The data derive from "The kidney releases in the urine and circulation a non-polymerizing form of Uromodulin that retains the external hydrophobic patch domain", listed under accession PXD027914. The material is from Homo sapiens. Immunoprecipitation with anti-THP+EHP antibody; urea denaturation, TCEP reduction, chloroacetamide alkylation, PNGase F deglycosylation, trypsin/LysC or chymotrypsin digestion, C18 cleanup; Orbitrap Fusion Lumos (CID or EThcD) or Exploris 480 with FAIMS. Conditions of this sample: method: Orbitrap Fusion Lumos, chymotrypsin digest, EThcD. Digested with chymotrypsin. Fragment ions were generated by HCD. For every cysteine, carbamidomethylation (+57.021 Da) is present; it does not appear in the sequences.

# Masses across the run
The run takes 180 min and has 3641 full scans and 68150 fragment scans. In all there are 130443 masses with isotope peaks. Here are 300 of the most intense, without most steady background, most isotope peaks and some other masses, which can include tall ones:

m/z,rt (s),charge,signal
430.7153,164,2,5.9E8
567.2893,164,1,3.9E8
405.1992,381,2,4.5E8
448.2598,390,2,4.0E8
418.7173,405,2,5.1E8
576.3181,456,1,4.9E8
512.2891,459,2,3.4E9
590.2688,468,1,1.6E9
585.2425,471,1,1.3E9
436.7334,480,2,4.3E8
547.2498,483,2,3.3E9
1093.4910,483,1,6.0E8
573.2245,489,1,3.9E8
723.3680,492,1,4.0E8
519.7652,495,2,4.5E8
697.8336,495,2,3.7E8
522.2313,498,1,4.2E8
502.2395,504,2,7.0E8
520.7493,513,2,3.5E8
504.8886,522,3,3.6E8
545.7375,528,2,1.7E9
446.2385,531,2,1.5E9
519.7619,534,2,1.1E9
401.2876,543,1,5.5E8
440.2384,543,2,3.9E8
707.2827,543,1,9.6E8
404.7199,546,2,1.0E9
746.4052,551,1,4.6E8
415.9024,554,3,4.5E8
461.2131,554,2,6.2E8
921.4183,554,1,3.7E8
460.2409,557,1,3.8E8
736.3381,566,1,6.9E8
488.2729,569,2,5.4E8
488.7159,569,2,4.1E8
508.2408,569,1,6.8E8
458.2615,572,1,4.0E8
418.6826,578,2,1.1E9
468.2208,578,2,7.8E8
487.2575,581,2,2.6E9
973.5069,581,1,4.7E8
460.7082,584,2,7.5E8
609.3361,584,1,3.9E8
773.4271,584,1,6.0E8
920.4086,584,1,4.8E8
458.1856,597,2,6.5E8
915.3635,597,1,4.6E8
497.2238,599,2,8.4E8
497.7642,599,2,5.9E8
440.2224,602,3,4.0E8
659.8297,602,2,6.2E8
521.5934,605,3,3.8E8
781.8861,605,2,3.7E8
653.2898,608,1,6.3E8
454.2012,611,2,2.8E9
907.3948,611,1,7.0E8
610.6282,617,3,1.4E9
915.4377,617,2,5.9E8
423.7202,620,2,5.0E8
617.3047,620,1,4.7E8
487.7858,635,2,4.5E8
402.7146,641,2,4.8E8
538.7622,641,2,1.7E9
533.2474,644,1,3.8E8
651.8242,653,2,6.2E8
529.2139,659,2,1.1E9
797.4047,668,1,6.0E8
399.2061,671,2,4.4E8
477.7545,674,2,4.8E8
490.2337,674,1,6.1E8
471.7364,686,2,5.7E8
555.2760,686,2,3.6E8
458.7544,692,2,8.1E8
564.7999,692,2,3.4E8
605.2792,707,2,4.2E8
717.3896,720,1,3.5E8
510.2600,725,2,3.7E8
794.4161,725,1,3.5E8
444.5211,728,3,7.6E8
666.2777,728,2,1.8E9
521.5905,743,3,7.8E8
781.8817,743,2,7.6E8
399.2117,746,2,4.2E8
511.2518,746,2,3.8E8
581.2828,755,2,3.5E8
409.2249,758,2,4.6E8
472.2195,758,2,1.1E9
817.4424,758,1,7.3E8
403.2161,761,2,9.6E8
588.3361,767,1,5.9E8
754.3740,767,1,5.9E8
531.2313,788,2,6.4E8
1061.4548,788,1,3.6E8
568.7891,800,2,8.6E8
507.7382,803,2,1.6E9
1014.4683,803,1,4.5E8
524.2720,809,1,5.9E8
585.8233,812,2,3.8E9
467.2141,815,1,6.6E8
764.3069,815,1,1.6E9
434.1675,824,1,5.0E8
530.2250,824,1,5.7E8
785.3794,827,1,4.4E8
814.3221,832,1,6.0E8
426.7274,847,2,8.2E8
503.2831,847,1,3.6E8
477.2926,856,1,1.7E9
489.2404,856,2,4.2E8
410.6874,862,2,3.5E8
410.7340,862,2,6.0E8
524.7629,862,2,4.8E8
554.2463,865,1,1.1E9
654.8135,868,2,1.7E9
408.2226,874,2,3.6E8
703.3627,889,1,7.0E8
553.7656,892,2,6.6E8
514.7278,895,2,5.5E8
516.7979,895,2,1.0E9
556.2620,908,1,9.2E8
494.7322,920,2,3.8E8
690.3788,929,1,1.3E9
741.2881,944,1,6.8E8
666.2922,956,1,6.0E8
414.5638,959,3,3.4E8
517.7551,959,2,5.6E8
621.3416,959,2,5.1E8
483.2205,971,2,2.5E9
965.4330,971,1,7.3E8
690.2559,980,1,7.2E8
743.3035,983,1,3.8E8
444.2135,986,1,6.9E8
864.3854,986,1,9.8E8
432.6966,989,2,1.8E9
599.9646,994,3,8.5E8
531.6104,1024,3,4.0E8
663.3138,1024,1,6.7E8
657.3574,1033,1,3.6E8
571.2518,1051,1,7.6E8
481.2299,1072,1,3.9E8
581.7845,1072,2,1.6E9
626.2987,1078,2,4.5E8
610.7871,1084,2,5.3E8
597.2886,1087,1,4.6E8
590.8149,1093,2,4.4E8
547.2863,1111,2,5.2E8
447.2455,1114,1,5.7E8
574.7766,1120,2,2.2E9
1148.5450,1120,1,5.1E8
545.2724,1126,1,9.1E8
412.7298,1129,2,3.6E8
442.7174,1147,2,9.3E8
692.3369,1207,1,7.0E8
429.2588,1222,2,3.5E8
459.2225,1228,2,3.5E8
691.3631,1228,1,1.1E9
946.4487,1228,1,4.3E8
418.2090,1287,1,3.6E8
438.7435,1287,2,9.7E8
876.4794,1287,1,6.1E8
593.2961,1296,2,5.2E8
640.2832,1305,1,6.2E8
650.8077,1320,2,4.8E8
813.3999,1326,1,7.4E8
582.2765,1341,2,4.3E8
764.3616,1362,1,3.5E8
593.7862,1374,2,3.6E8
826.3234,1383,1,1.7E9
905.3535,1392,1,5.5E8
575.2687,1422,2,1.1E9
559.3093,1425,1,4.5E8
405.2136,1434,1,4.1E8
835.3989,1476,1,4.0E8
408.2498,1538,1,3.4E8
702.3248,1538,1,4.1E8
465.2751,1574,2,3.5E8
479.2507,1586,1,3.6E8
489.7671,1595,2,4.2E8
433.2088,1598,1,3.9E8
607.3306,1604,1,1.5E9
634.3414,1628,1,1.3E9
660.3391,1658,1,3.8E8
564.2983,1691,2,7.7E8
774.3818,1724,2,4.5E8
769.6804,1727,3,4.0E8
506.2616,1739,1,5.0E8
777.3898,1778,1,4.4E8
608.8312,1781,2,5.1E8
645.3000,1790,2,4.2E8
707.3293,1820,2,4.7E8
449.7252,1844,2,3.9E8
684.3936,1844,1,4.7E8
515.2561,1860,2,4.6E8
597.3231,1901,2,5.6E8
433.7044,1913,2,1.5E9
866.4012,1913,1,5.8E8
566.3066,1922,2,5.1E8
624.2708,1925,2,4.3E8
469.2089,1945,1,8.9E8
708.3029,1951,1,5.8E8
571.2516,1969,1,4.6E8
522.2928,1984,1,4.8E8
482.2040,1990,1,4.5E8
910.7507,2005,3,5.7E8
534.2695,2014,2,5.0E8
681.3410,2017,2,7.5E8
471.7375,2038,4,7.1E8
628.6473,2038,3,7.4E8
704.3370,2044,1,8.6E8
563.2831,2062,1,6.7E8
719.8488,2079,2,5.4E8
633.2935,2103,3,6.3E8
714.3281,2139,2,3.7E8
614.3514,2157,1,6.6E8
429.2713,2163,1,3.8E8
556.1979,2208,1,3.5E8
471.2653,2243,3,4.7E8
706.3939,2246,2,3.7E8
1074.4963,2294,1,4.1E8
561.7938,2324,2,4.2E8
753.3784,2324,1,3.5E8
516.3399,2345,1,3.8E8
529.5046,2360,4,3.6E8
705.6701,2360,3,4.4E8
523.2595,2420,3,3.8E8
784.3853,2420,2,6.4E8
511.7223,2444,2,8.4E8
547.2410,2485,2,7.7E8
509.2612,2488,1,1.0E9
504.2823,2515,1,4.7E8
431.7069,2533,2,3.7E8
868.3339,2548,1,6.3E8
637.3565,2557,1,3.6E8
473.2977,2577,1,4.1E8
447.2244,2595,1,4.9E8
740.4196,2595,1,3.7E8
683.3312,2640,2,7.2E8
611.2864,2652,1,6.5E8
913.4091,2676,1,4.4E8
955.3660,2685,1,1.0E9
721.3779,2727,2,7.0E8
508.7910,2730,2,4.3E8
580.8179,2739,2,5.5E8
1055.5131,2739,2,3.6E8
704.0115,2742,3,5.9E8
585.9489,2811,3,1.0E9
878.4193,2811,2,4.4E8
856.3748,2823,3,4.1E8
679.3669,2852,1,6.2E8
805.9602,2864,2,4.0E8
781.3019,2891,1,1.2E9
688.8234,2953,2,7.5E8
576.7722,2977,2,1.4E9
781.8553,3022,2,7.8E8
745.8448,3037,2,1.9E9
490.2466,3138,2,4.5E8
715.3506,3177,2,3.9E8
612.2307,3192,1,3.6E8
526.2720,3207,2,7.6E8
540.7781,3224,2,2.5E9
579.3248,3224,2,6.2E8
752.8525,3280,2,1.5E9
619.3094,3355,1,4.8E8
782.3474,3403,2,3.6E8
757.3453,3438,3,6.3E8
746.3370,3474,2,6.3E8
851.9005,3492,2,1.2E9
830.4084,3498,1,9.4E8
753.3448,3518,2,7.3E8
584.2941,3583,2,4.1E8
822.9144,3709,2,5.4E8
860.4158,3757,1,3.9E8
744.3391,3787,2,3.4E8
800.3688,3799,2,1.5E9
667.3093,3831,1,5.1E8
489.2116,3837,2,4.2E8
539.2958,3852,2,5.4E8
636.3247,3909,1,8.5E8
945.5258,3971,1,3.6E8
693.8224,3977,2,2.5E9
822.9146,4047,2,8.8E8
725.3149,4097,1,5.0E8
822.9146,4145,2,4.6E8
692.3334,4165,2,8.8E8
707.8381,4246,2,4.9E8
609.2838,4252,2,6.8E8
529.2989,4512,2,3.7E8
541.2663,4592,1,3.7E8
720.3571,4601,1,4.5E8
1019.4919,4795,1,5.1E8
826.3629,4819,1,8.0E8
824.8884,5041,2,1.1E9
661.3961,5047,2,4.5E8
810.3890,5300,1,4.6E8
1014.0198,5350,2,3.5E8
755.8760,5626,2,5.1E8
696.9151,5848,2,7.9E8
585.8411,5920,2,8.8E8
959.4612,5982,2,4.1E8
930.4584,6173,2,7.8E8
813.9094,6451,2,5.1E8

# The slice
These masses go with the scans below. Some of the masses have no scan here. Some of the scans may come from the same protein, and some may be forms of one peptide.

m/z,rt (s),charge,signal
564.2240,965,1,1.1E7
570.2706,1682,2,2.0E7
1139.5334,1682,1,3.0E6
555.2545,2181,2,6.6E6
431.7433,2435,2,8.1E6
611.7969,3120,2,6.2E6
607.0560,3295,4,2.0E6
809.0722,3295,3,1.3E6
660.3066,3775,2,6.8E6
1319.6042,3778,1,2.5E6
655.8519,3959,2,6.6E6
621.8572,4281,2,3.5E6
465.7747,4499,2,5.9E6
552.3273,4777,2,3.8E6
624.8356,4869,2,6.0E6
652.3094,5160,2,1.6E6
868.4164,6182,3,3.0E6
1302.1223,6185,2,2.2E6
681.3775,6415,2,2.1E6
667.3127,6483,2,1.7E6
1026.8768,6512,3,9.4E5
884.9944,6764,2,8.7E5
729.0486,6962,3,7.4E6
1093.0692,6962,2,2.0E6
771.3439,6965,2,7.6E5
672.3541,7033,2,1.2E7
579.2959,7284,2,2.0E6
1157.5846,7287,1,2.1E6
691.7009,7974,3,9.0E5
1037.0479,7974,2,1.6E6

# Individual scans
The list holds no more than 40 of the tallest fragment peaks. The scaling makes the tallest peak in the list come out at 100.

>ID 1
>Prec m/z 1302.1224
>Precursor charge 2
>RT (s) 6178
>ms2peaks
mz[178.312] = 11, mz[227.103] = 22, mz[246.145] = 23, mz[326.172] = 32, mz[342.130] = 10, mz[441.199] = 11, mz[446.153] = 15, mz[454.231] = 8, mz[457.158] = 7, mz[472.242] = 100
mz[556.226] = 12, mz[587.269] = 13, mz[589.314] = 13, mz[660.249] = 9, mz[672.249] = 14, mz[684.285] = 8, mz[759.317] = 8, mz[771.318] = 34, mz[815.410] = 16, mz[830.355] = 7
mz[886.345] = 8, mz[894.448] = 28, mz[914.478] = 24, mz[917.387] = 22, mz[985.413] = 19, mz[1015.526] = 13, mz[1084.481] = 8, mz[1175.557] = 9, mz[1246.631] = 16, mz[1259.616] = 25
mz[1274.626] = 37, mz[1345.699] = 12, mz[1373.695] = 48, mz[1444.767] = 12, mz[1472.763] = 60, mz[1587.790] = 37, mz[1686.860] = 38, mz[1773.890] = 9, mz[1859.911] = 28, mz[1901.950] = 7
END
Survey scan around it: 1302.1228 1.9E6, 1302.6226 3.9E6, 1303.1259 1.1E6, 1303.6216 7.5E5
Fragment matches: 246.15 y2, 472.24 y4, 587.27 y5, 830.36 y7, 917.39 y8, 589.31 b5, 815.41 b7, 914.48 b8, 1015.53 b9, 1175.56 b10, 1274.63 b11, 1373.70 b12, 1472.76 b13, 1587.79 b14, 1686.86 b15, 1773.89 b16, 1901.95 b17, 454.23 y4-H2O, 684.29 y6-H2O, 1246.63 a11, 1345.70 a12, 1444.77 a13, 227.10 internal-PE, 326.17 internal-PEV, 342.13 internal-DPE, 441.20 internal-DPEV, 446.15 internal-SQDD, 457.16 internal-DDPE
Best candidate: MISRTPEVTCVVVDVSQDDPEVQ - high

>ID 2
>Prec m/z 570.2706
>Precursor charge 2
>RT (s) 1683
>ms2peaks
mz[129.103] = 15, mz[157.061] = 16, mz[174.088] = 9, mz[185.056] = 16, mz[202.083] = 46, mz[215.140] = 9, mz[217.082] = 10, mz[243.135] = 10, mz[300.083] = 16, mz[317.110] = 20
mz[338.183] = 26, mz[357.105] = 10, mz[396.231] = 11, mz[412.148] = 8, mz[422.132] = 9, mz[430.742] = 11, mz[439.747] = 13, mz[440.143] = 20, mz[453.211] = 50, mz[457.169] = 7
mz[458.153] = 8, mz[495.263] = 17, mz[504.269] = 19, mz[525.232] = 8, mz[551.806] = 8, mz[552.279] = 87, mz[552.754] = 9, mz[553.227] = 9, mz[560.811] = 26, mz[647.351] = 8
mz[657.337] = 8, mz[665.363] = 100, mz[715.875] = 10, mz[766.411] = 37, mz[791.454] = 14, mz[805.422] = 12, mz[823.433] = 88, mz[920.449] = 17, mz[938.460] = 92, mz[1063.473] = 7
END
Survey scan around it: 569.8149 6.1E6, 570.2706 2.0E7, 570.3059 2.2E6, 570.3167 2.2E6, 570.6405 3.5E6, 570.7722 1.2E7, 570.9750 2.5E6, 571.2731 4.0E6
Fragment matches: 338.18 y2, 453.21 y3, 552.28 y4, 665.36 y5, 766.41 y6, 823.43 y7, 938.46 y8, 202.08 b2, 317.11 b3, 647.35 y5-H2O, 805.42 y7-H2O, 920.45 y8-H2O, 185.06 b2-NH3, 300.08 b3-NH3, 357.11 b4-NH3, 457.17 b5-H2O, 458.15 b5-NH3, 174.09 a2, 215.14 internal-TL
Best candidate: SNN[+0.9840]GTLVDRY - high

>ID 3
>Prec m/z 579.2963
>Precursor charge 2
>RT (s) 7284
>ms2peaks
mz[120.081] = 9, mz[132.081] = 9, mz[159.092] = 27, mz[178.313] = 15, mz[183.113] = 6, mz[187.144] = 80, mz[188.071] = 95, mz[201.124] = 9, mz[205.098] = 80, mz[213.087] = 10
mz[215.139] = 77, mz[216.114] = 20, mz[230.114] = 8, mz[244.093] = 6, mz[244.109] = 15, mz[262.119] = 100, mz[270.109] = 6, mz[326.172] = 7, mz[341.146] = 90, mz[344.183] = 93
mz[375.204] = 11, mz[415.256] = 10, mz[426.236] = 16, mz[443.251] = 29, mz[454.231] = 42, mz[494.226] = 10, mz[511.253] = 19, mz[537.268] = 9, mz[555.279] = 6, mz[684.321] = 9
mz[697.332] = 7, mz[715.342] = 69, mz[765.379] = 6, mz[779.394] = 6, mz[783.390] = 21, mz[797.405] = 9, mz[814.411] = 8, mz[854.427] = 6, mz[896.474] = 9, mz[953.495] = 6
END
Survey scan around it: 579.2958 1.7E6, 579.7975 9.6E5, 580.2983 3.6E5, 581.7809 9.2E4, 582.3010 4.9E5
Fragment matches: 205.10 y1, 262.12 y2, 375.20 y3, 715.34 y6, 814.41 y7, 215.14 b2, 344.18 b3, 443.25 b4, 783.39 b7, 896.47 b8, 953.50 b9, 244.11 y2-H2O, 697.33 y6-H2O, 326.17 b3-H2O, 765.38 b7-H2O, 187.14 a2, 415.26 a4, 213.09 internal-PD, 244.09 internal-DQ, 341.15 internal-PDQ, 454.23 internal-PDQL, 511.25 internal-PDQLG, 159.09 imm(W)
Best candidate: TLEVPDQLGW - high

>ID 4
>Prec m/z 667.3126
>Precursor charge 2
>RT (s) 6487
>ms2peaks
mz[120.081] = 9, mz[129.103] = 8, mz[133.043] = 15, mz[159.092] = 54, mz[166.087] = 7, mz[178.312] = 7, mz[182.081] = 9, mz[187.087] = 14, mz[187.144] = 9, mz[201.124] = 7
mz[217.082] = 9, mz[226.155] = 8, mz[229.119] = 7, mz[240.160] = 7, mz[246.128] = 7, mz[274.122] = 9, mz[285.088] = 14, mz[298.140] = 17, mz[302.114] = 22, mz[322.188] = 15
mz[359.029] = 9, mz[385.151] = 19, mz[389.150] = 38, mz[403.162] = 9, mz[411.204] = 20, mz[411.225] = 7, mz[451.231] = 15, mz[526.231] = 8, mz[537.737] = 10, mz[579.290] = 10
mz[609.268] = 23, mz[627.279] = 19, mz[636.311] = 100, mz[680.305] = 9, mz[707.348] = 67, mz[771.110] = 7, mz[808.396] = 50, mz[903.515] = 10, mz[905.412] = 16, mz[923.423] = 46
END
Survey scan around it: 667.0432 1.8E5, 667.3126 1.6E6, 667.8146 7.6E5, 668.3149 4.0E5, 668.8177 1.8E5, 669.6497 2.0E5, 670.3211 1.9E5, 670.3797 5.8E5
Fragment matches: 166.09 y1, 322.19 y2, 451.23 y3, 579.29 y4, 636.31 y5, 707.35 y6, 808.40 y7, 923.42 y8, 411.20 b3, 526.23 b4, 627.28 b5, 905.41 y8-H2O, 609.27 b5-H2O, 680.31 b6-H2O, 217.08 internal-DT, 302.11 internal-WD, 385.15 internal-WDT-H2O, 403.16 internal-WDT, 120.08 imm(F), 159.09 imm(W)
Best candidate: [-17.0265]-QIWDTAGQERF - medium; alternatively [-17.0265]-QLWDTAGQERF - very low
The I/L forms fit the peaks equally well.

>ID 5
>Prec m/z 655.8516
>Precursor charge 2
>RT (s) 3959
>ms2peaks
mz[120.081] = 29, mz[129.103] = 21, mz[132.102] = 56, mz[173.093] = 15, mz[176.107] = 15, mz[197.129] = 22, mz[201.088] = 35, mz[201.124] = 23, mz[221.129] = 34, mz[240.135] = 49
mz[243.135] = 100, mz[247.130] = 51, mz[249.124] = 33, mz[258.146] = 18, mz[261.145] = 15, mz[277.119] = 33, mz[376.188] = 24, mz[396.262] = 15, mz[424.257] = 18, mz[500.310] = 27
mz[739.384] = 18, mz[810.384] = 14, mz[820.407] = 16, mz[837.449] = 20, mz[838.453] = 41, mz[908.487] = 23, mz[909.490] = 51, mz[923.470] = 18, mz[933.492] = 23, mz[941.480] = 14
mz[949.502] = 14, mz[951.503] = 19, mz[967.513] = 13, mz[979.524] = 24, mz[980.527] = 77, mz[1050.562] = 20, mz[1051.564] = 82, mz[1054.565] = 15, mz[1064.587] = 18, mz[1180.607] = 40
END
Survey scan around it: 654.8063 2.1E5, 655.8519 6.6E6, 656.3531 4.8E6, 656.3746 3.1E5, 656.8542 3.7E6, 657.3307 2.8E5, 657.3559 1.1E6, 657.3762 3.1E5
Fragment matches: 132.10 y1, 261.15 y2, 258.15 b3, 837.45 b8, 908.49 b9, 979.52 b10, 1050.56 b11, 243.14 y2-H2O, 240.14 b3-H2O
Best candidate: GTVLTEHVAAAEL - high

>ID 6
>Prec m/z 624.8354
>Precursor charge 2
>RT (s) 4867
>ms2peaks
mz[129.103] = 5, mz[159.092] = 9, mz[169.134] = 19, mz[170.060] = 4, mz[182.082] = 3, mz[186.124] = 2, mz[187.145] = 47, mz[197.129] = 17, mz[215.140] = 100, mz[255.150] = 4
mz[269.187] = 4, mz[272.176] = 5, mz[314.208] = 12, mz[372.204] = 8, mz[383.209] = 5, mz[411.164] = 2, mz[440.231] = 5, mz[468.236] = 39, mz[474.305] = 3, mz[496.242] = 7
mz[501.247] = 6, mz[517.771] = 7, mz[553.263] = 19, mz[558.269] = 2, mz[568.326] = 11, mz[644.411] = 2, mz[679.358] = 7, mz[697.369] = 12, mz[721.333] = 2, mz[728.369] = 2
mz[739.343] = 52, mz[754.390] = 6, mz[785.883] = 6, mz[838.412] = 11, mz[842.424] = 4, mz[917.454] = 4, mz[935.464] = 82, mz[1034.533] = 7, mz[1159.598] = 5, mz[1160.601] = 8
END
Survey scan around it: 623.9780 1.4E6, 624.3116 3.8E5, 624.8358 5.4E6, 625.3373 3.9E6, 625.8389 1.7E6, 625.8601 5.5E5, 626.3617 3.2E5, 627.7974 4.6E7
Fragment matches: 182.08 y1, 496.24 y4, 553.26 y5, 739.34 y6, 838.41 y7, 935.46 y8, 468.24 y8++, 1034.53 y9, 517.77 y9++, 215.14 b2, 314.21 b3, 721.33 y6-H2O, 917.45 y8-H2O, 197.13 b2-H2O, 187.15 a2, 186.12 internal-GK, 372.20 internal-WGK, 383.21 internal-PVW, 440.23 internal-PVWG, 501.25 internal-WGKE, 568.33 internal-PVWGK, 697.37 internal-PVWGKE, 159.09 imm(W)
Best candidate: TLVPVWGKEGY - high

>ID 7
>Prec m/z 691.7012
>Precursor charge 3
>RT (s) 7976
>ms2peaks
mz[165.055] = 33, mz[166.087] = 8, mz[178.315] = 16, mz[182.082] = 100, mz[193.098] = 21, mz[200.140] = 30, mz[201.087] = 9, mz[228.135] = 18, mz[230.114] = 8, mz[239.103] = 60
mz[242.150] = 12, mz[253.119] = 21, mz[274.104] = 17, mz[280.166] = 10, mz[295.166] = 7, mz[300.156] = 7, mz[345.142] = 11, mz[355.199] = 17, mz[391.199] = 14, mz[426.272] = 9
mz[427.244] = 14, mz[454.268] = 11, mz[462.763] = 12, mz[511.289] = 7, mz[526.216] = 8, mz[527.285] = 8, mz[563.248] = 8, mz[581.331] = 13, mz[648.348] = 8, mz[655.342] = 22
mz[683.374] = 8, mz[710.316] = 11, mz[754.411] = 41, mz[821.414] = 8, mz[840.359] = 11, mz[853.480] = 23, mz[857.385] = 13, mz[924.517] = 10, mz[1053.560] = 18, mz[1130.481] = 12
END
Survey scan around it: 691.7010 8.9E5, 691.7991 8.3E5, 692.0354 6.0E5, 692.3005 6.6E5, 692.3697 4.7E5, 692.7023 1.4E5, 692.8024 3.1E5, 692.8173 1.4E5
Fragment matches: 182.08 y1, 239.10 y2, 242.15 b2, 655.34 b6, 754.41 b7, 853.48 b8, 924.52 b9, 1053.56 b10, 201.09 internal-AE, 230.11 internal-TQ, 300.16 internal-VAE, 355.20 internal-PSLG, 454.27 internal-PSLGV, 511.29 internal-PSLGVG
Best candidate: LQQADVVVAEVTQPSLGVGY - fairly high

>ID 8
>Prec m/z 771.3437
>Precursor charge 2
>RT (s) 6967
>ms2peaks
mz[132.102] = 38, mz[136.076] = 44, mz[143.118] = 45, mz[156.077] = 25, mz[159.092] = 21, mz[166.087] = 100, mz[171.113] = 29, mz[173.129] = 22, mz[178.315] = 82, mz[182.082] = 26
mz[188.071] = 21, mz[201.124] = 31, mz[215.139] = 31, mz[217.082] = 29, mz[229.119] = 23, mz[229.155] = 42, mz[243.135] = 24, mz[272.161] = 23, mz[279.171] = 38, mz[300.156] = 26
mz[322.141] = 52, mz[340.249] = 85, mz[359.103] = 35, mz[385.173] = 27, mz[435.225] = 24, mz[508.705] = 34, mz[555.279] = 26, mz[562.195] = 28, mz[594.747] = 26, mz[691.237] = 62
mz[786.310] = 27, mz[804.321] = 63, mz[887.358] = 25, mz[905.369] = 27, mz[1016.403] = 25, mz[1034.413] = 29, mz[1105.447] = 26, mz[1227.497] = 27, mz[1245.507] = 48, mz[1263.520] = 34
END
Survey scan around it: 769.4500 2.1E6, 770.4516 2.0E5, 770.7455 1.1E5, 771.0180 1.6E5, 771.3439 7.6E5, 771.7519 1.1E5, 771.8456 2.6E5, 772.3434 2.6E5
Fragment matches: 166.09 y1, 279.17 y2, 217.08 b2, 562.20 b5, 691.24 b6, 804.32 b7, 905.37 b8, 1034.41 b9, 1105.45 b10, 1263.52 b12, 359.10 b3-H2O, 786.31 b7-H2O, 887.36 b8-H2O, 1016.40 b9-H2O, 1245.51 b12-H2O, 143.12 internal-GI-CO, 171.11 internal-GI, 215.14 internal-IT, 243.14 internal-EI, 272.16 internal-TGI
Best candidate: DTCGQEITEATGIF - high

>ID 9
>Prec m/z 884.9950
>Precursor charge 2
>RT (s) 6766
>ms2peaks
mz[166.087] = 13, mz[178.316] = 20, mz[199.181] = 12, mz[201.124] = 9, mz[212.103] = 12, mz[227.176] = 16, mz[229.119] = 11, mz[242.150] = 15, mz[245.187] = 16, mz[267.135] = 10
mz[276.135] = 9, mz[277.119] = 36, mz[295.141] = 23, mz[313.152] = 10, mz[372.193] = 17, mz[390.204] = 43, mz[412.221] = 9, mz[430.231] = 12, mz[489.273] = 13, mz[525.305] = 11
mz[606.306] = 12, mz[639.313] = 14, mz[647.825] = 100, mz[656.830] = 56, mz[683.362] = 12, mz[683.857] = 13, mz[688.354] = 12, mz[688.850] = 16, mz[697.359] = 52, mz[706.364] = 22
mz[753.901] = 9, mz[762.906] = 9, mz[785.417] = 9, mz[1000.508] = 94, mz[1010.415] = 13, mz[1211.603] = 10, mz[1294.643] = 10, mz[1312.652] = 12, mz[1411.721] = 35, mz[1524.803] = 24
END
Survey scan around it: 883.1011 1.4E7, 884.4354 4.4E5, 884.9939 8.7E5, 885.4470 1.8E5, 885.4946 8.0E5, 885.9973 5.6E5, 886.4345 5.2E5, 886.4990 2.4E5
Fragment matches: 245.19 y2, 785.42 b7, 1000.51 b9, 1211.60 b11, 606.31 b11++, 1312.65 b12, 656.83 b12++, 1411.72 b13, 706.36 b13++, 1524.80 b14, 762.91 b14++, 227.18 y2-H2O, 1294.64 b12-H2O, 647.83 b12-H2O++, 697.36 b13-H2O++, 753.90 b14-H2O++, 201.12 internal-TV, 212.10 internal-NP, 229.12 internal-N[+0.9840]L, 295.14 internal-TNP-H2O, 313.15 internal-TNP, 412.22 internal-PNTV, 525.31 internal-PNTVI
Best candidate: LTDARN[+0.9840]LTNPNTVIIL - medium

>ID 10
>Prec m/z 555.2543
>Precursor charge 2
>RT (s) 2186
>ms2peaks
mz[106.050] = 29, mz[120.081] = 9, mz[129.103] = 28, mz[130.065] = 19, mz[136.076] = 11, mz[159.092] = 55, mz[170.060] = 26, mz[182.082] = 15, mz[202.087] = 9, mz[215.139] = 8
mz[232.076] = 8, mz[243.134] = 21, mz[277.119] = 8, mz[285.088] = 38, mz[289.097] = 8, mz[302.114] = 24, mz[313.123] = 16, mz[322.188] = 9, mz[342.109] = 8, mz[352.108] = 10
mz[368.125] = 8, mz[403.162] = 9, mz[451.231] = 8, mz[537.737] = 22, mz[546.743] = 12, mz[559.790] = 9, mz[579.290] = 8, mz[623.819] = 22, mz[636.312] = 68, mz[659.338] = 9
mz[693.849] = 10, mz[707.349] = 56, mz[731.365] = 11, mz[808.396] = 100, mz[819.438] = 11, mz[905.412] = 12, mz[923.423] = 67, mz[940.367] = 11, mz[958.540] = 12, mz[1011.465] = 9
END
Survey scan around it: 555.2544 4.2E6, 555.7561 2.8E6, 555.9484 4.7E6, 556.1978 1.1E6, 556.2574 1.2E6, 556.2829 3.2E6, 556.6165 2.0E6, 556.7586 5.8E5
Fragment matches: 322.19 y2, 451.23 y3, 579.29 y4, 636.31 y5, 707.35 y6, 808.40 y7, 923.42 y8, 302.11 b2, 403.16 b3, 905.41 y8-H2O, 546.74 prec-NH3++, 120.08 imm(F), 159.09 imm(W)
Best candidate: WDTAGQERF - high

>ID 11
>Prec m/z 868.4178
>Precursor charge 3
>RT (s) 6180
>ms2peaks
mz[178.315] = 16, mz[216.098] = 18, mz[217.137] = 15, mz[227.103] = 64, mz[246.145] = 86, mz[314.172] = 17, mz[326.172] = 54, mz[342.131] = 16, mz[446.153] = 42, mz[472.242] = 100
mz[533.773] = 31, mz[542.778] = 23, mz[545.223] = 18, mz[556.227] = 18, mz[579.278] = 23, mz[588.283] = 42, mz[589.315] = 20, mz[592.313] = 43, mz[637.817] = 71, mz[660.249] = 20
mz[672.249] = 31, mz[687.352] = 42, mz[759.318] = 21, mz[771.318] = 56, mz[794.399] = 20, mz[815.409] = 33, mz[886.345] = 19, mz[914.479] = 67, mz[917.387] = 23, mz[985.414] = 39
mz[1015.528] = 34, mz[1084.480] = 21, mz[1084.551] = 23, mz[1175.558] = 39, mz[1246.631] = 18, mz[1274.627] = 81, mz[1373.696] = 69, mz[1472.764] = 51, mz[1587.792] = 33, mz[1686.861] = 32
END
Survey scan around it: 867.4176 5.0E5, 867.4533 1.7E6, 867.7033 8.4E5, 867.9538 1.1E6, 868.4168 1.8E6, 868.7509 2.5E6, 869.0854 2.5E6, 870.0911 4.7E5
Same neutral mass as scan 1, in a different charge state and at about the same time. The peaks in common include that scan's b11, b12, b13, b14, b15, y2, y4 and y8.
Fragment matches: 246.15 y2, 472.24 y4, 917.39 y8, 589.32 b5, 815.41 b7, 914.48 b8, 1015.53 b9, 1175.56 b10, 588.28 b10++, 1274.63 b11, 637.82 b11++, 1373.70 b12, 687.35 b12++, 1472.76 b13, 1587.79 b14, 794.40 b14++, 1686.86 b15, 579.28 b10-H2O++, 217.14 a2, 1246.63 a11, 216.10 internal-SQ, 227.10 internal-PE, 314.17 internal-VVD, 326.17 internal-PEV, 342.13 internal-DPE, 446.15 internal-SQDD
Best candidate: MISRTPEVTCVVVDVSQDDPEVQ - high

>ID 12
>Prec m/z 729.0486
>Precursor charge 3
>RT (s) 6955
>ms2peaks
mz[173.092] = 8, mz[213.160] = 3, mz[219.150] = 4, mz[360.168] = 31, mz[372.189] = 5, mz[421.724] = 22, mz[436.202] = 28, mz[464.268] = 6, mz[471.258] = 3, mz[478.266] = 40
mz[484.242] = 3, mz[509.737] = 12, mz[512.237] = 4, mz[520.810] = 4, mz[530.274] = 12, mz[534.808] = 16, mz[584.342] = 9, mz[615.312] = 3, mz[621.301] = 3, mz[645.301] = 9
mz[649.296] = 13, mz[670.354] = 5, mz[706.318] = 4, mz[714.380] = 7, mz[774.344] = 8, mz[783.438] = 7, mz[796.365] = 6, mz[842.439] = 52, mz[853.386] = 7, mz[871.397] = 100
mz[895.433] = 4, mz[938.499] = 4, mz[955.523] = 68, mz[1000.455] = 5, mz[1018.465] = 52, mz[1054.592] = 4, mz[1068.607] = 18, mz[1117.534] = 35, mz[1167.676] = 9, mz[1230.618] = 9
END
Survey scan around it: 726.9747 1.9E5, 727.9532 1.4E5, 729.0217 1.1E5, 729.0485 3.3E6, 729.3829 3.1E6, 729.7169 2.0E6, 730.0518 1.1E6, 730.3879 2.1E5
Fragment matches: 360.17 y3, 530.27 y5, 645.30 y6, 774.34 y7, 871.40 y8, 436.20 y8++, 1018.47 y9, 509.74 y9++, 1117.53 y10, 1230.62 y11, 173.09 b2, 372.19 b4, 615.31 b6, 714.38 b7, 842.44 b8, 421.72 b8++, 955.52 b9, 478.27 b9++, 1068.61 b10, 534.81 b10++, 1167.68 b11, 584.34 b11++, 853.39 y8-H2O, 1000.46 y9-H2O, 938.50 b9-NH3, 213.16 internal-IV, 471.26 internal-QKDV, 512.24 internal-PEDGI, 649.30 internal-PEDGIH
Best candidate: TAAQKDVQIIVFPEDGIHGF - high

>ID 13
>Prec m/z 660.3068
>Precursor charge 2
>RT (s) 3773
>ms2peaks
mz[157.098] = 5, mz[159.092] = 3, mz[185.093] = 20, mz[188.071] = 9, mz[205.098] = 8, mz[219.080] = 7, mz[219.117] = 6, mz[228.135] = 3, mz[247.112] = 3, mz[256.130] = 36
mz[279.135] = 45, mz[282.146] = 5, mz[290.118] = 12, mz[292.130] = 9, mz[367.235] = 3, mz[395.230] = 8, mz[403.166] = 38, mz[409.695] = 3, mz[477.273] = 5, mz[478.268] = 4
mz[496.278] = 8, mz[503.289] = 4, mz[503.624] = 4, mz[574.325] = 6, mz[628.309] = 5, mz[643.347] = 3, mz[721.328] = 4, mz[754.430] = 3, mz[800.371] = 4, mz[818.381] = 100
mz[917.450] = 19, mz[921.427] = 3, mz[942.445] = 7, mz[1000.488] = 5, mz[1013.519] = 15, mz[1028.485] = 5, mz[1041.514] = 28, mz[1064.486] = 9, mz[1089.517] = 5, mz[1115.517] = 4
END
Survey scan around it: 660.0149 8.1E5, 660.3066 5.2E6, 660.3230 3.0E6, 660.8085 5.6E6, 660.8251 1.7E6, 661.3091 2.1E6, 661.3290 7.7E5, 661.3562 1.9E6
Fragment matches: 205.10 y1, 292.13 y2, 721.33 y6, 818.38 y7, 409.70 y7++, 917.45 y8, 1064.49 y9, 185.09 b2, 256.13 b3, 403.17 b4, 1028.49 b10, 1115.52 b11, 800.37 y7-H2O, 157.10 a2, 228.14 a3, 1000.49 a10, 628.31 prec-CH4SO++, 219.08 internal-AM[+15.9949], 219.12 internal-M[+15.9949]V-CO, 247.11 internal-M[+15.9949]V, 290.12 internal-AAM[+15.9949], 159.09 imm(W)
Best candidate: [+42.0106]-AAAM[+15.9949]VPGRSESW - high

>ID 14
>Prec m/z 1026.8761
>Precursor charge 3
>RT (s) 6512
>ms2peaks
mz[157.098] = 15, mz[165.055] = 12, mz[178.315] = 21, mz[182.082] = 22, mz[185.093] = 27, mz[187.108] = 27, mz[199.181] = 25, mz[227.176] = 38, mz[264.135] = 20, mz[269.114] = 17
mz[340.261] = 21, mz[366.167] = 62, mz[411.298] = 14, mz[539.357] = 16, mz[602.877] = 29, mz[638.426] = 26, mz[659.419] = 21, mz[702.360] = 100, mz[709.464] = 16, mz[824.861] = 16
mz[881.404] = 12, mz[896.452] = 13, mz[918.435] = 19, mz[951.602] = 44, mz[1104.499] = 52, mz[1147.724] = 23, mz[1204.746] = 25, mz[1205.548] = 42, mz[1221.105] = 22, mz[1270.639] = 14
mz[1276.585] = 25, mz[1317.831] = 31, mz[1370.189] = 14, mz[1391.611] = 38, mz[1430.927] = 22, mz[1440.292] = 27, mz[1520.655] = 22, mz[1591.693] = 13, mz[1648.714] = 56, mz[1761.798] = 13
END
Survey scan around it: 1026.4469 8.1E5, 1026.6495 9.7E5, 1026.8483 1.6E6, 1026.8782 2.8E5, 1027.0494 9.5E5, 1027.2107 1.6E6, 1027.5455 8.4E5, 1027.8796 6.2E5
Fragment matches: 1761.80 y17, 881.40 y17++, 227.18 b2, 1204.75 b12, 602.88 b12++, 1317.83 b13, 659.42 b13++, 199.18 a2
Best candidate: IIAQVAKNPVGLIGAEN[+0.9840]ATGETDPSHSKFL - low

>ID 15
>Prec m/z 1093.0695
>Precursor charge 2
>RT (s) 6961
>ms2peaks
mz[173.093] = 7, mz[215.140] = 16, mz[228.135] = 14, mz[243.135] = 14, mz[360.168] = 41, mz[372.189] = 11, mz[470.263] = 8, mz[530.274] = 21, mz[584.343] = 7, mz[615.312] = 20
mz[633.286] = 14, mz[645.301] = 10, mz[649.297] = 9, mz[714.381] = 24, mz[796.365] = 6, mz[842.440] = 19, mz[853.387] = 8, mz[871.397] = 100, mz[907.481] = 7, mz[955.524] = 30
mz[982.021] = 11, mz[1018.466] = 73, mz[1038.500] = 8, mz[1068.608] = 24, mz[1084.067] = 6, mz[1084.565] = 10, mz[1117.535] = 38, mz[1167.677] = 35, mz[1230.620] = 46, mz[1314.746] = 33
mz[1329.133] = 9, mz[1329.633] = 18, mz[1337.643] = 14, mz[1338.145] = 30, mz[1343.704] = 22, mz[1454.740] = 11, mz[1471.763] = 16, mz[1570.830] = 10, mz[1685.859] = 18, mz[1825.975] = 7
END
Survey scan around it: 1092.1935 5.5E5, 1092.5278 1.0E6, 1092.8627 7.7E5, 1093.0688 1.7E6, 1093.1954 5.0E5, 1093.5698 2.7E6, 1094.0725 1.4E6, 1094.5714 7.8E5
The same neutral mass as scan 12, in a different charge state and at about the same time. Recurring here: scan 12's b11++, y3, y5, y6, y8, y9, y10 and y11.
Fragment matches: 360.17 y3, 530.27 y5, 645.30 y6, 871.40 y8, 1018.47 y9, 1117.54 y10, 1230.62 y11, 1343.70 y12, 1471.76 y13, 1570.83 y14, 1685.86 y15, 907.48 y16++, 173.09 b2, 372.19 b4, 615.31 b6, 714.38 b7, 842.44 b8, 955.52 b9, 1068.61 b10, 1167.68 b11, 584.34 b11++, 1314.75 b12, 1825.98 b17, 982.02 b18++, 853.39 y8-H2O, 1454.74 y13-NH3, 1084.07 prec-H2O++, 1084.57 prec-NH3++, 228.14 internal-VQ, 649.30 internal-PEDGIH
Best candidate: TAAQKDVQIIVFPEDGIHGF - high

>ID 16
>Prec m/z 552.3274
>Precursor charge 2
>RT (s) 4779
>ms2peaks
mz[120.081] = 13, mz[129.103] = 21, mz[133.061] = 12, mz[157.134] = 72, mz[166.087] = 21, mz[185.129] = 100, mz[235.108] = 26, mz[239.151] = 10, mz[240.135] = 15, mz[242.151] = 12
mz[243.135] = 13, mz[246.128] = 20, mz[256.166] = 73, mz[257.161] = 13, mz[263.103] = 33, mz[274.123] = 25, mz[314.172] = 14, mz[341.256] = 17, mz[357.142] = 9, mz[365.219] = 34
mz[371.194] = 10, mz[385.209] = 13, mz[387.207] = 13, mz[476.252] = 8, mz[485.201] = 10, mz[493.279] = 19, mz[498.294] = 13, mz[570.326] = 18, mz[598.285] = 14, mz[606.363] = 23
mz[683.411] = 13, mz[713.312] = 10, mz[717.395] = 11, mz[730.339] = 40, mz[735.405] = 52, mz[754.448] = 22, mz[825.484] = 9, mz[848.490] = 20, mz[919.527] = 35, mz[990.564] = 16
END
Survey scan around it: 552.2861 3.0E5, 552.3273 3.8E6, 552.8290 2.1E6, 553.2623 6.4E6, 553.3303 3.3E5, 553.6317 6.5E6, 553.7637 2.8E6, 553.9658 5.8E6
Fragment matches: 166.09 y1, 365.22 y3, 493.28 y4, 606.36 y5, 735.41 y6, 848.49 y7, 919.53 y8, 990.56 y9, 185.13 b2, 256.17 b3, 498.29 b5, 476.25 y4-NH3, 717.40 y6-H2O, 157.13 a2, 242.15 internal-IQ, 243.14 internal-IE, 257.16 internal-QK, 314.17 internal-AIE, 371.19 internal-EIQ, 385.21 internal-AAIE, 120.08 imm(F)
Best candidate: LAAIEIQKAF - high

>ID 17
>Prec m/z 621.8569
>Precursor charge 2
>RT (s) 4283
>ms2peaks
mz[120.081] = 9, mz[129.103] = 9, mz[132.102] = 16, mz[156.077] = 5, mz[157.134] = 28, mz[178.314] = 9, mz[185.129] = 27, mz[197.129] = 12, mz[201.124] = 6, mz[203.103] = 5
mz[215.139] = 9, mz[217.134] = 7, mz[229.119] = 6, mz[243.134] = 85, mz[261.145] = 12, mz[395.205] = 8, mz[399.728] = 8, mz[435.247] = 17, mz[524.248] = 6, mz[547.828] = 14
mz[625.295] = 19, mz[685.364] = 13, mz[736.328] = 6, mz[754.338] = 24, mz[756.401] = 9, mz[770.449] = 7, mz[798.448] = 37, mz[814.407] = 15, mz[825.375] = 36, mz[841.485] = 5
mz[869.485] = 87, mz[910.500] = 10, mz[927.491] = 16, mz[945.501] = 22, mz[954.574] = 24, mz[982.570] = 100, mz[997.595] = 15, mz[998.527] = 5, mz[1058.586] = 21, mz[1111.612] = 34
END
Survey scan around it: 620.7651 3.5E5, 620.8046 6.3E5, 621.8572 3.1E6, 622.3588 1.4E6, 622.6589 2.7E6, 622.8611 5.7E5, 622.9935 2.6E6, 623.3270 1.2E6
Fragment matches: 132.10 y1, 261.15 y2, 945.50 y8, 1058.59 y9, 185.13 b2, 798.45 b7, 399.73 b7++, 869.49 b8, 435.25 b8++, 982.57 b9, 1111.61 b10, 243.13 y2-H2O, 927.49 y8-H2O, 157.13 a2, 770.45 a7, 954.57 a9, 201.12 internal-IS
Best candidate: ALISRQEALEL - high
Further peaks fit a co-eluting peptide: ALKQSLEASLAETEGRY (3+), giving 395.21 y3, 524.25 y4, 625.30 y5, 754.34 y6, 825.38 y7, 841.49 b8

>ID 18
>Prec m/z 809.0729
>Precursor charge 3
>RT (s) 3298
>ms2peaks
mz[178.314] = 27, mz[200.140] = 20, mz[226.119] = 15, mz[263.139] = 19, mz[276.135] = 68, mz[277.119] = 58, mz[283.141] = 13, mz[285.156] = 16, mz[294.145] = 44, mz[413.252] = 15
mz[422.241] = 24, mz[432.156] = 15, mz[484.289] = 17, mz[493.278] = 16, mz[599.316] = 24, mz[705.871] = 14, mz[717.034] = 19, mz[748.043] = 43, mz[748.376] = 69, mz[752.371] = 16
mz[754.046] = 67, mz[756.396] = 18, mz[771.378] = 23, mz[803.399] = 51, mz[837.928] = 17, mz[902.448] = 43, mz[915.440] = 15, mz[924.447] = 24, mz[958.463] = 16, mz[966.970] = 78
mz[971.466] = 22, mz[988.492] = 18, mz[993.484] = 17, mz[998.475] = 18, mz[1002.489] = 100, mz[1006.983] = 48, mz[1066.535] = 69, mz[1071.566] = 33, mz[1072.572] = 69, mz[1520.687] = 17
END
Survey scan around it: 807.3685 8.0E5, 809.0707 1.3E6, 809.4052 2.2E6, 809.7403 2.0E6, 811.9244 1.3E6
Fragment matches: 294.15 y2, 422.24 y3, 493.28 y4, 971.47 y16++, 1006.98 y17++, 752.37 y19+++, 771.38 y20+++, 285.16 b3, 413.25 b4, 484.29 b5, 599.32 b6, 705.87 b13++, 756.40 b14++, 837.93 b15++, 902.45 b16++, 966.97 b17++, 1002.49 b18++, 1066.54 b19++, 276.14 y2-H2O, 277.12 y2-NH3, 998.48 y17-NH3++, 958.46 b17-NH3++, 993.48 b18-H2O++, 803.40 prec-NH3+++, 200.14 internal-KA
Best candidate: IGNKADLEAQRDVTYEEAKQF - high

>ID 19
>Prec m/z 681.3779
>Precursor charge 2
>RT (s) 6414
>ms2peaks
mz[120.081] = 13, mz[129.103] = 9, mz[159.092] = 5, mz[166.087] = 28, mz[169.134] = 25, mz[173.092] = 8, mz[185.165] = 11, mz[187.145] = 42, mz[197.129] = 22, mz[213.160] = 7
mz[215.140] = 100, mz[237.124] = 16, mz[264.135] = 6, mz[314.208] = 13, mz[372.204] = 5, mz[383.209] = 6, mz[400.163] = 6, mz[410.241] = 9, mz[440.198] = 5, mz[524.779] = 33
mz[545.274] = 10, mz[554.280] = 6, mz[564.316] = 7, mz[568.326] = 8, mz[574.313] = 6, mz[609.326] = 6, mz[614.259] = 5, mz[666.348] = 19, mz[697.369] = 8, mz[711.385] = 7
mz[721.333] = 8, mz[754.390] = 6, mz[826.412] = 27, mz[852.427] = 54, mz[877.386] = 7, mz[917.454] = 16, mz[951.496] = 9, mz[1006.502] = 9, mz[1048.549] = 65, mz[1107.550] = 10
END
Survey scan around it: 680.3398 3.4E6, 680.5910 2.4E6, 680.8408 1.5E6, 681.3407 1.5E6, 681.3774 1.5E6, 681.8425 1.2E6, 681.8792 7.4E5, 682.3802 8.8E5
Against scan 6, the neutral mass is about 113.08 Da heavier. Shared peaks include that scan's b2 and b3. Moved by the same mass: scan 6's y4 to 609.33 (y5 here), y5 to 666.35 (y6 here), y6 to 852.43 (y7 here), y7 to 951.50 (y8 here), y8 to 1048.55 (y9 here).
Fragment matches: 609.33 y5, 666.35 y6, 852.43 y7, 951.50 y8, 1048.55 y9, 524.78 y9++, 574.31 y10++, 215.14 b2, 314.21 b3, 197.13 b2-H2O, 187.15 a2, 185.17 internal-LV-CO, 213.16 internal-LV, 372.20 internal-WGK, 383.21 internal-PVW, 568.33 internal-PVWGK, 697.37 internal-PVWGKE, 159.09 imm(W)
Best candidate: TLVPVWGKEGYL - high

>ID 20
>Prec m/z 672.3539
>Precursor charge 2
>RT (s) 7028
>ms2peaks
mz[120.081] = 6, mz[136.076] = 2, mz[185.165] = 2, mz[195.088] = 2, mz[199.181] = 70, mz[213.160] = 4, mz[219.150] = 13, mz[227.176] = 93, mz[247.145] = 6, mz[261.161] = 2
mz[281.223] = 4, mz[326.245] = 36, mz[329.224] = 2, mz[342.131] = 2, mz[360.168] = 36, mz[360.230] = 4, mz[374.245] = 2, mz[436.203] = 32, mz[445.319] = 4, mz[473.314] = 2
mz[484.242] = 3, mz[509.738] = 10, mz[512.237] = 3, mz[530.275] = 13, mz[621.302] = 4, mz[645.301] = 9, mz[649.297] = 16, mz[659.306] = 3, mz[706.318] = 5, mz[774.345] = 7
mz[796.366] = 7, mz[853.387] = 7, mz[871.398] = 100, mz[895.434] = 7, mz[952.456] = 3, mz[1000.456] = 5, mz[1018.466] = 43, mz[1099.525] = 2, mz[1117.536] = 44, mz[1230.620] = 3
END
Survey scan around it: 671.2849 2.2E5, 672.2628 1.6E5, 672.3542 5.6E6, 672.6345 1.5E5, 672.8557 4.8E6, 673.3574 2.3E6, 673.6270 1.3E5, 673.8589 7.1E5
Against scan 12, this peptide measures about 841.43 Da lighter. Recurring here: scan 12's y6, y7, y8, y8++, y9, y9++, y10 and y11. Shifted by that mass: that scan's b10 to 227.18 (b2 here), b11 to 326.25 (b3 here).
Fragment matches: 360.17 y3, 530.28 y5, 645.30 y6, 774.35 y7, 871.40 y8, 436.20 y8++, 1018.47 y9, 509.74 y9++, 1117.54 y10, 1230.62 y11, 227.18 b2, 326.25 b3, 473.31 b4, 853.39 y8-H2O, 1000.46 y9-H2O, 1099.53 y10-H2O, 199.18 a2, 445.32 a4, 185.17 internal-IV-CO, 195.09 internal-HG, 213.16 internal-IV, 219.15 internal-VF-CO, 247.15 internal-VF, 342.13 internal-PED, 360.23 internal-IVF, 512.24 internal-PEDGI, 649.30 internal-PEDGIH, 120.08 imm(F)
Best candidate: IIVFPEDGIHGF - high

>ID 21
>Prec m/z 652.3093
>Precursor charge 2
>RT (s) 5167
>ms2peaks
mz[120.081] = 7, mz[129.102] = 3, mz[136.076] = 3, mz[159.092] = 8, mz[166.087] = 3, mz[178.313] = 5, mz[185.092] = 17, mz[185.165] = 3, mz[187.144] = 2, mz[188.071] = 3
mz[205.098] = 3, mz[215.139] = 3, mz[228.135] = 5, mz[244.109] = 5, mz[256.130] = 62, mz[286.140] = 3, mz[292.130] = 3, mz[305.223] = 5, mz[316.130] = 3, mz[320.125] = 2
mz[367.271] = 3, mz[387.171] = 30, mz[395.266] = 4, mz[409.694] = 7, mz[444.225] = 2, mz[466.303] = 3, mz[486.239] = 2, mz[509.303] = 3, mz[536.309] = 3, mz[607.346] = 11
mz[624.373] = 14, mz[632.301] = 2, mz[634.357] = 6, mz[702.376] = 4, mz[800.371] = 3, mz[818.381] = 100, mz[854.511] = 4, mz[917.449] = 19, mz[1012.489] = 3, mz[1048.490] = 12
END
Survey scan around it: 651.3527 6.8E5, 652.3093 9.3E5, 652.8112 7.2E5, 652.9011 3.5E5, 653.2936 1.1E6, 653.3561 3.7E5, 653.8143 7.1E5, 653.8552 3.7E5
Compared with scan 13, the neutral mass is about 15.99 Da lighter. Shared peaks include that scan's b2, b3, y1, y2, y7, y7++ and y8. Moved by the same mass: scan 13's b4 to 387.17, b10 to 1012.49, y9 to 1048.49.
Fragment matches: 205.10 y1, 292.13 y2, 818.38 y7, 409.69 y7++, 917.45 y8, 1048.49 y9, 185.09 b2, 256.13 b3, 387.17 b4, 486.24 b5, 1012.49 b10, 800.37 y7-H2O, 228.14 a3, 159.09 imm(W)
Best candidate: [+42.0106]-AAAMVPGRSESW - high

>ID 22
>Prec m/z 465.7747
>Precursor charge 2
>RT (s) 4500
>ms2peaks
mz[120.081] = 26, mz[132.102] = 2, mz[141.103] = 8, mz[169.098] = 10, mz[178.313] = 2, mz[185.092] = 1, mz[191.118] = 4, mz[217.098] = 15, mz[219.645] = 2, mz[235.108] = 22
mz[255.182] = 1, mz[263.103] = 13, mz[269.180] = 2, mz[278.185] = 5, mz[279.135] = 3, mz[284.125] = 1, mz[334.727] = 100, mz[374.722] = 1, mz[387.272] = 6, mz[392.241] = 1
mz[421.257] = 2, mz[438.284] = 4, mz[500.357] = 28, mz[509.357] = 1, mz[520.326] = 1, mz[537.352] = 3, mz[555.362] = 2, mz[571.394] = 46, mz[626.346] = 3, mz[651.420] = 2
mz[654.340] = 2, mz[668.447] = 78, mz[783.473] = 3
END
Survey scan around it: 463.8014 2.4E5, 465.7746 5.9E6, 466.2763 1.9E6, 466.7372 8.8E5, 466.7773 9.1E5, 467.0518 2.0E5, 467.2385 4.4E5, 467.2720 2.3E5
Fragment matches: 132.10 y1, 387.27 y3, 500.36 y4, 571.39 y5, 668.45 y6, 334.73 y6++, 783.47 y7, 392.24 y7++, 263.10 b2, 651.42 y6-NH3, 235.11 a2, 141.10 internal-PA-CO, 169.10 internal-PA, 284.13 internal-DPA, 438.28 internal-PAIR, 537.35 internal-PAIRV, 120.08 imm(F)
Best candidate: FDPAIRVL - high

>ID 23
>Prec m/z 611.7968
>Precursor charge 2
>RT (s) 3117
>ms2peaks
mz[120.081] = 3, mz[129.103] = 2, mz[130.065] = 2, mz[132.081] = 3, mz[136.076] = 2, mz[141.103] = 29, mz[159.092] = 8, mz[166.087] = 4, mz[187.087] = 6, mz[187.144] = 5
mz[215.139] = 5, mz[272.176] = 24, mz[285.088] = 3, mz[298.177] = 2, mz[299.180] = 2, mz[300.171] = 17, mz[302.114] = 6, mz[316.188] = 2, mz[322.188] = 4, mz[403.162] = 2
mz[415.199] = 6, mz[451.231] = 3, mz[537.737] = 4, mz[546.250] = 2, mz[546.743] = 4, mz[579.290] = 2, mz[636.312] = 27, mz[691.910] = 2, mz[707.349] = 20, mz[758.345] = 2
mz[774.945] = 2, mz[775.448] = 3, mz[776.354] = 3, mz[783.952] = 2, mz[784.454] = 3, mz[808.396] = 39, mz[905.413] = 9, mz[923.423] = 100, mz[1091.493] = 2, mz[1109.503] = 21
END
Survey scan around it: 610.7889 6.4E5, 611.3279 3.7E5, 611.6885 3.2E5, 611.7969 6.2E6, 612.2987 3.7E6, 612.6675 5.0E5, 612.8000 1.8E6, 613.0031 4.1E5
Compared with scan 10, this peptide measures about 113.09 Da heavier. Shared peaks include scan 10's y2, y3, y4, y5, y6, y7 and y8. Moved by the same mass: that scan's b2 to 415.20 (b3 here).
Fragment matches: 166.09 y1, 322.19 y2, 451.23 y3, 579.29 y4, 636.31 y5, 707.35 y6, 808.40 y7, 923.42 y8, 1109.50 y9, 300.17 b2, 415.20 b3, 905.41 y8-H2O, 1091.49 y9-H2O, 546.25 y9-H2O++, 546.74 y9-NH3++, 272.18 a2, 302.11 internal-WD, 403.16 internal-WDT, 120.08 imm(F), 159.09 imm(W)
Best candidate: IWDTAGQERF - medium; alternatively LWDTAGQERF - very low
The I/L forms fit the peaks equally well.

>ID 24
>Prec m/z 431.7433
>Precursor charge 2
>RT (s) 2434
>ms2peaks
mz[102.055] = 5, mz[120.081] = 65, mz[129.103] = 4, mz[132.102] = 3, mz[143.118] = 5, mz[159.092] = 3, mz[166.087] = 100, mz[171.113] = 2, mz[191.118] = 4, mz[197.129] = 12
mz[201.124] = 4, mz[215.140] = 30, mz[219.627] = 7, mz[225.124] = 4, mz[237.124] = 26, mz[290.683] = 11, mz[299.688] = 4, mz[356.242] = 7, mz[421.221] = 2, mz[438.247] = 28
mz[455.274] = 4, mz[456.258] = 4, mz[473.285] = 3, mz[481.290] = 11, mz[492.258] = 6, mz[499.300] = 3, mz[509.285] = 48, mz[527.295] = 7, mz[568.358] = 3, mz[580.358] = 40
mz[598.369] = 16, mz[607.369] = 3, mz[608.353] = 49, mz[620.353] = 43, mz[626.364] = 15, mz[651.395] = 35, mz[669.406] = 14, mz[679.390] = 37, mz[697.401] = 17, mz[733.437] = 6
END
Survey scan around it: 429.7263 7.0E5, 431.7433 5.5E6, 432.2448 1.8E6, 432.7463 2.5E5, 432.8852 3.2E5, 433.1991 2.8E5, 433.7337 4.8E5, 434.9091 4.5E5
Fragment matches: 166.09 y1, 237.12 y2, 620.35 y6, 733.44 y7, 456.26 b4, 527.30 b5, 626.36 b6, 697.40 b7, 225.12 b2-H2O, 438.25 b4-H2O, 219.63 b4-H2O++, 509.29 b5-H2O, 608.35 b6-H2O, 679.39 b7-H2O, 102.06 a1, 215.14 a2, 499.30 a5, 598.37 a6, 669.41 a7, 143.12 internal-LG-CO, 171.11 internal-LG, 120.08 imm(F)
Best candidate: ELGRAVAF - high

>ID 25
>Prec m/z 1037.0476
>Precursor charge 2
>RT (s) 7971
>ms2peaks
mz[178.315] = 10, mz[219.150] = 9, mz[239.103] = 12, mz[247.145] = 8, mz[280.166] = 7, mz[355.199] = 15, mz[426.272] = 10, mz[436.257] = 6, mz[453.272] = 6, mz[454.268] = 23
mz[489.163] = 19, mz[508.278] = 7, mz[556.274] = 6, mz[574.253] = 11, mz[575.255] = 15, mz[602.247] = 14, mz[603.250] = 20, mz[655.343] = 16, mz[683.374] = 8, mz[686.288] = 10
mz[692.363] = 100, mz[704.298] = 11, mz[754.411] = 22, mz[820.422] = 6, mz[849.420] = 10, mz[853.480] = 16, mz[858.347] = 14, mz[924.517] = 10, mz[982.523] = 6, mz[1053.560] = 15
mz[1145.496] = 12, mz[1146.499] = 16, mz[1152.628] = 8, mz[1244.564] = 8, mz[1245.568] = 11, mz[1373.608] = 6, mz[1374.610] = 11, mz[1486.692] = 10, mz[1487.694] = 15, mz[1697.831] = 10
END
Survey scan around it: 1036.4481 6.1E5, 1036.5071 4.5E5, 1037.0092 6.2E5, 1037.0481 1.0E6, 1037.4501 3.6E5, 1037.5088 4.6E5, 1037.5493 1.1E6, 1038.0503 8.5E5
Same neutral mass as scan 7, in a different charge state and at about the same time. Shared peaks include that scan's b6, b7, b8, b9, b10 and y2.
Fragment matches: 239.10 y2, 508.28 y5, 692.36 y7, 820.42 y8, 556.27 b5, 655.34 b6, 754.41 b7, 853.48 b8, 924.52 b9, 1053.56 b10, 1152.63 b11, 355.20 internal-PSLG, 454.27 internal-PSLGV
Best candidate: LQQADVVVAEVTQPSLGVGY - high

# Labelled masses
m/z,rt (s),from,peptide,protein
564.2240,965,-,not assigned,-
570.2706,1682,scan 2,SNN[+0.9840]GTLVDRY,BTD
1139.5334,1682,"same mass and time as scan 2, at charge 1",SNN[+0.9840]GTLVDRY,BTD
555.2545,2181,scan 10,WDTAGQERF,RAB14 (or a close relative)
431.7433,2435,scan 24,ELGRAVAF,DNPH1
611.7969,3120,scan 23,IWDTAGQERF (I or L uncertain),RAB14 (or a close relative)
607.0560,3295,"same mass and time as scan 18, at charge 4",IGNKADLEAQRDVTYEEAKQF,RAB14
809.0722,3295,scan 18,IGNKADLEAQRDVTYEEAKQF,RAB14
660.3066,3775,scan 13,[+42.0106]-AAAM[+15.9949]VPGRSESW,DNPH1
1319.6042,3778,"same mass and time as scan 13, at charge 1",[+42.0106]-AAAM[+15.9949]VPGRSESW,DNPH1
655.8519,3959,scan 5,GTVLTEHVAAAEL,DNPH1
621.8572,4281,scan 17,ALISRQEALEL,BTD
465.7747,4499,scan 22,FDPAIRVL,BTD
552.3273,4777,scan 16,LAAIEIQKAF,BTD
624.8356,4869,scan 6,TLVPVWGKEGY,BTD
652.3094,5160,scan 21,[+42.0106]-AAAMVPGRSESW,DNPH1
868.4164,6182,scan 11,MISRTPEVTCVVVDVSQDDPEVQ,-
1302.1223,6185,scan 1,MISRTPEVTCVVVDVSQDDPEVQ,-
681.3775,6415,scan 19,TLVPVWGKEGYL,BTD
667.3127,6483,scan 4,[-17.0265]-QIWDTAGQERF (I or L uncertain),RAB14 (or a close relative)
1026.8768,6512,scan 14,IIAQVAKNPVGLIGAEN[+0.9840]ATGETDPSHSKFL (only a guess),"BTD, if the peptide is right"
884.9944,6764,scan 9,LTDARN[+0.9840]LTNPNTVIIL (uncertain),"RAB14, if the peptide is right"
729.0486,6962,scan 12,TAAQKDVQIIVFPEDGIHGF,BTD
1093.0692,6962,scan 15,TAAQKDVQIIVFPEDGIHGF,BTD
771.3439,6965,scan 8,DTCGQEITEATGIF,BTD
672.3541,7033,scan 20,IIVFPEDGIHGF,BTD
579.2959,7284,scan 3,TLEVPDQLGW,BTD
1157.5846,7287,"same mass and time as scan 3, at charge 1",TLEVPDQLGW,BTD
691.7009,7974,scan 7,LQQADVVVAEVTQPSLGVGY,DNPH1
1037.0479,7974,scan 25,LQQADVVVAEVTQPSLGVGY,DNPH1

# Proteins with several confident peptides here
- Scans 2, 3, 6, 8, 12, 15, 16, 17, 19, 20 and 22: 10 peptides of Biotinidase (BTD, P43251). These scans cover residues 75-85, 99-118, 201-210, 251-258, 279-288, 404-415, 469-482 and 505-514 of its 543 residues. Scan 14 may belong here too.
- Scans 4, 10, 18 and 23: 4 peptides of Ras-related protein Rab-14 (RAB14, P61106). These scans cover residues 63-73 and 122-142 of its 215 residues. 3 of the peptides could also come from a close relative. Scan 9 may belong here too.
- Scans 5, 7, 13, 21, 24 and 25: 4 peptides of 5-hydroxymethyl-dUMP N-hydrolase (DNPH1, O43598). These scans cover residues 2-13, 50-62 and 84-111 of its 174 residues.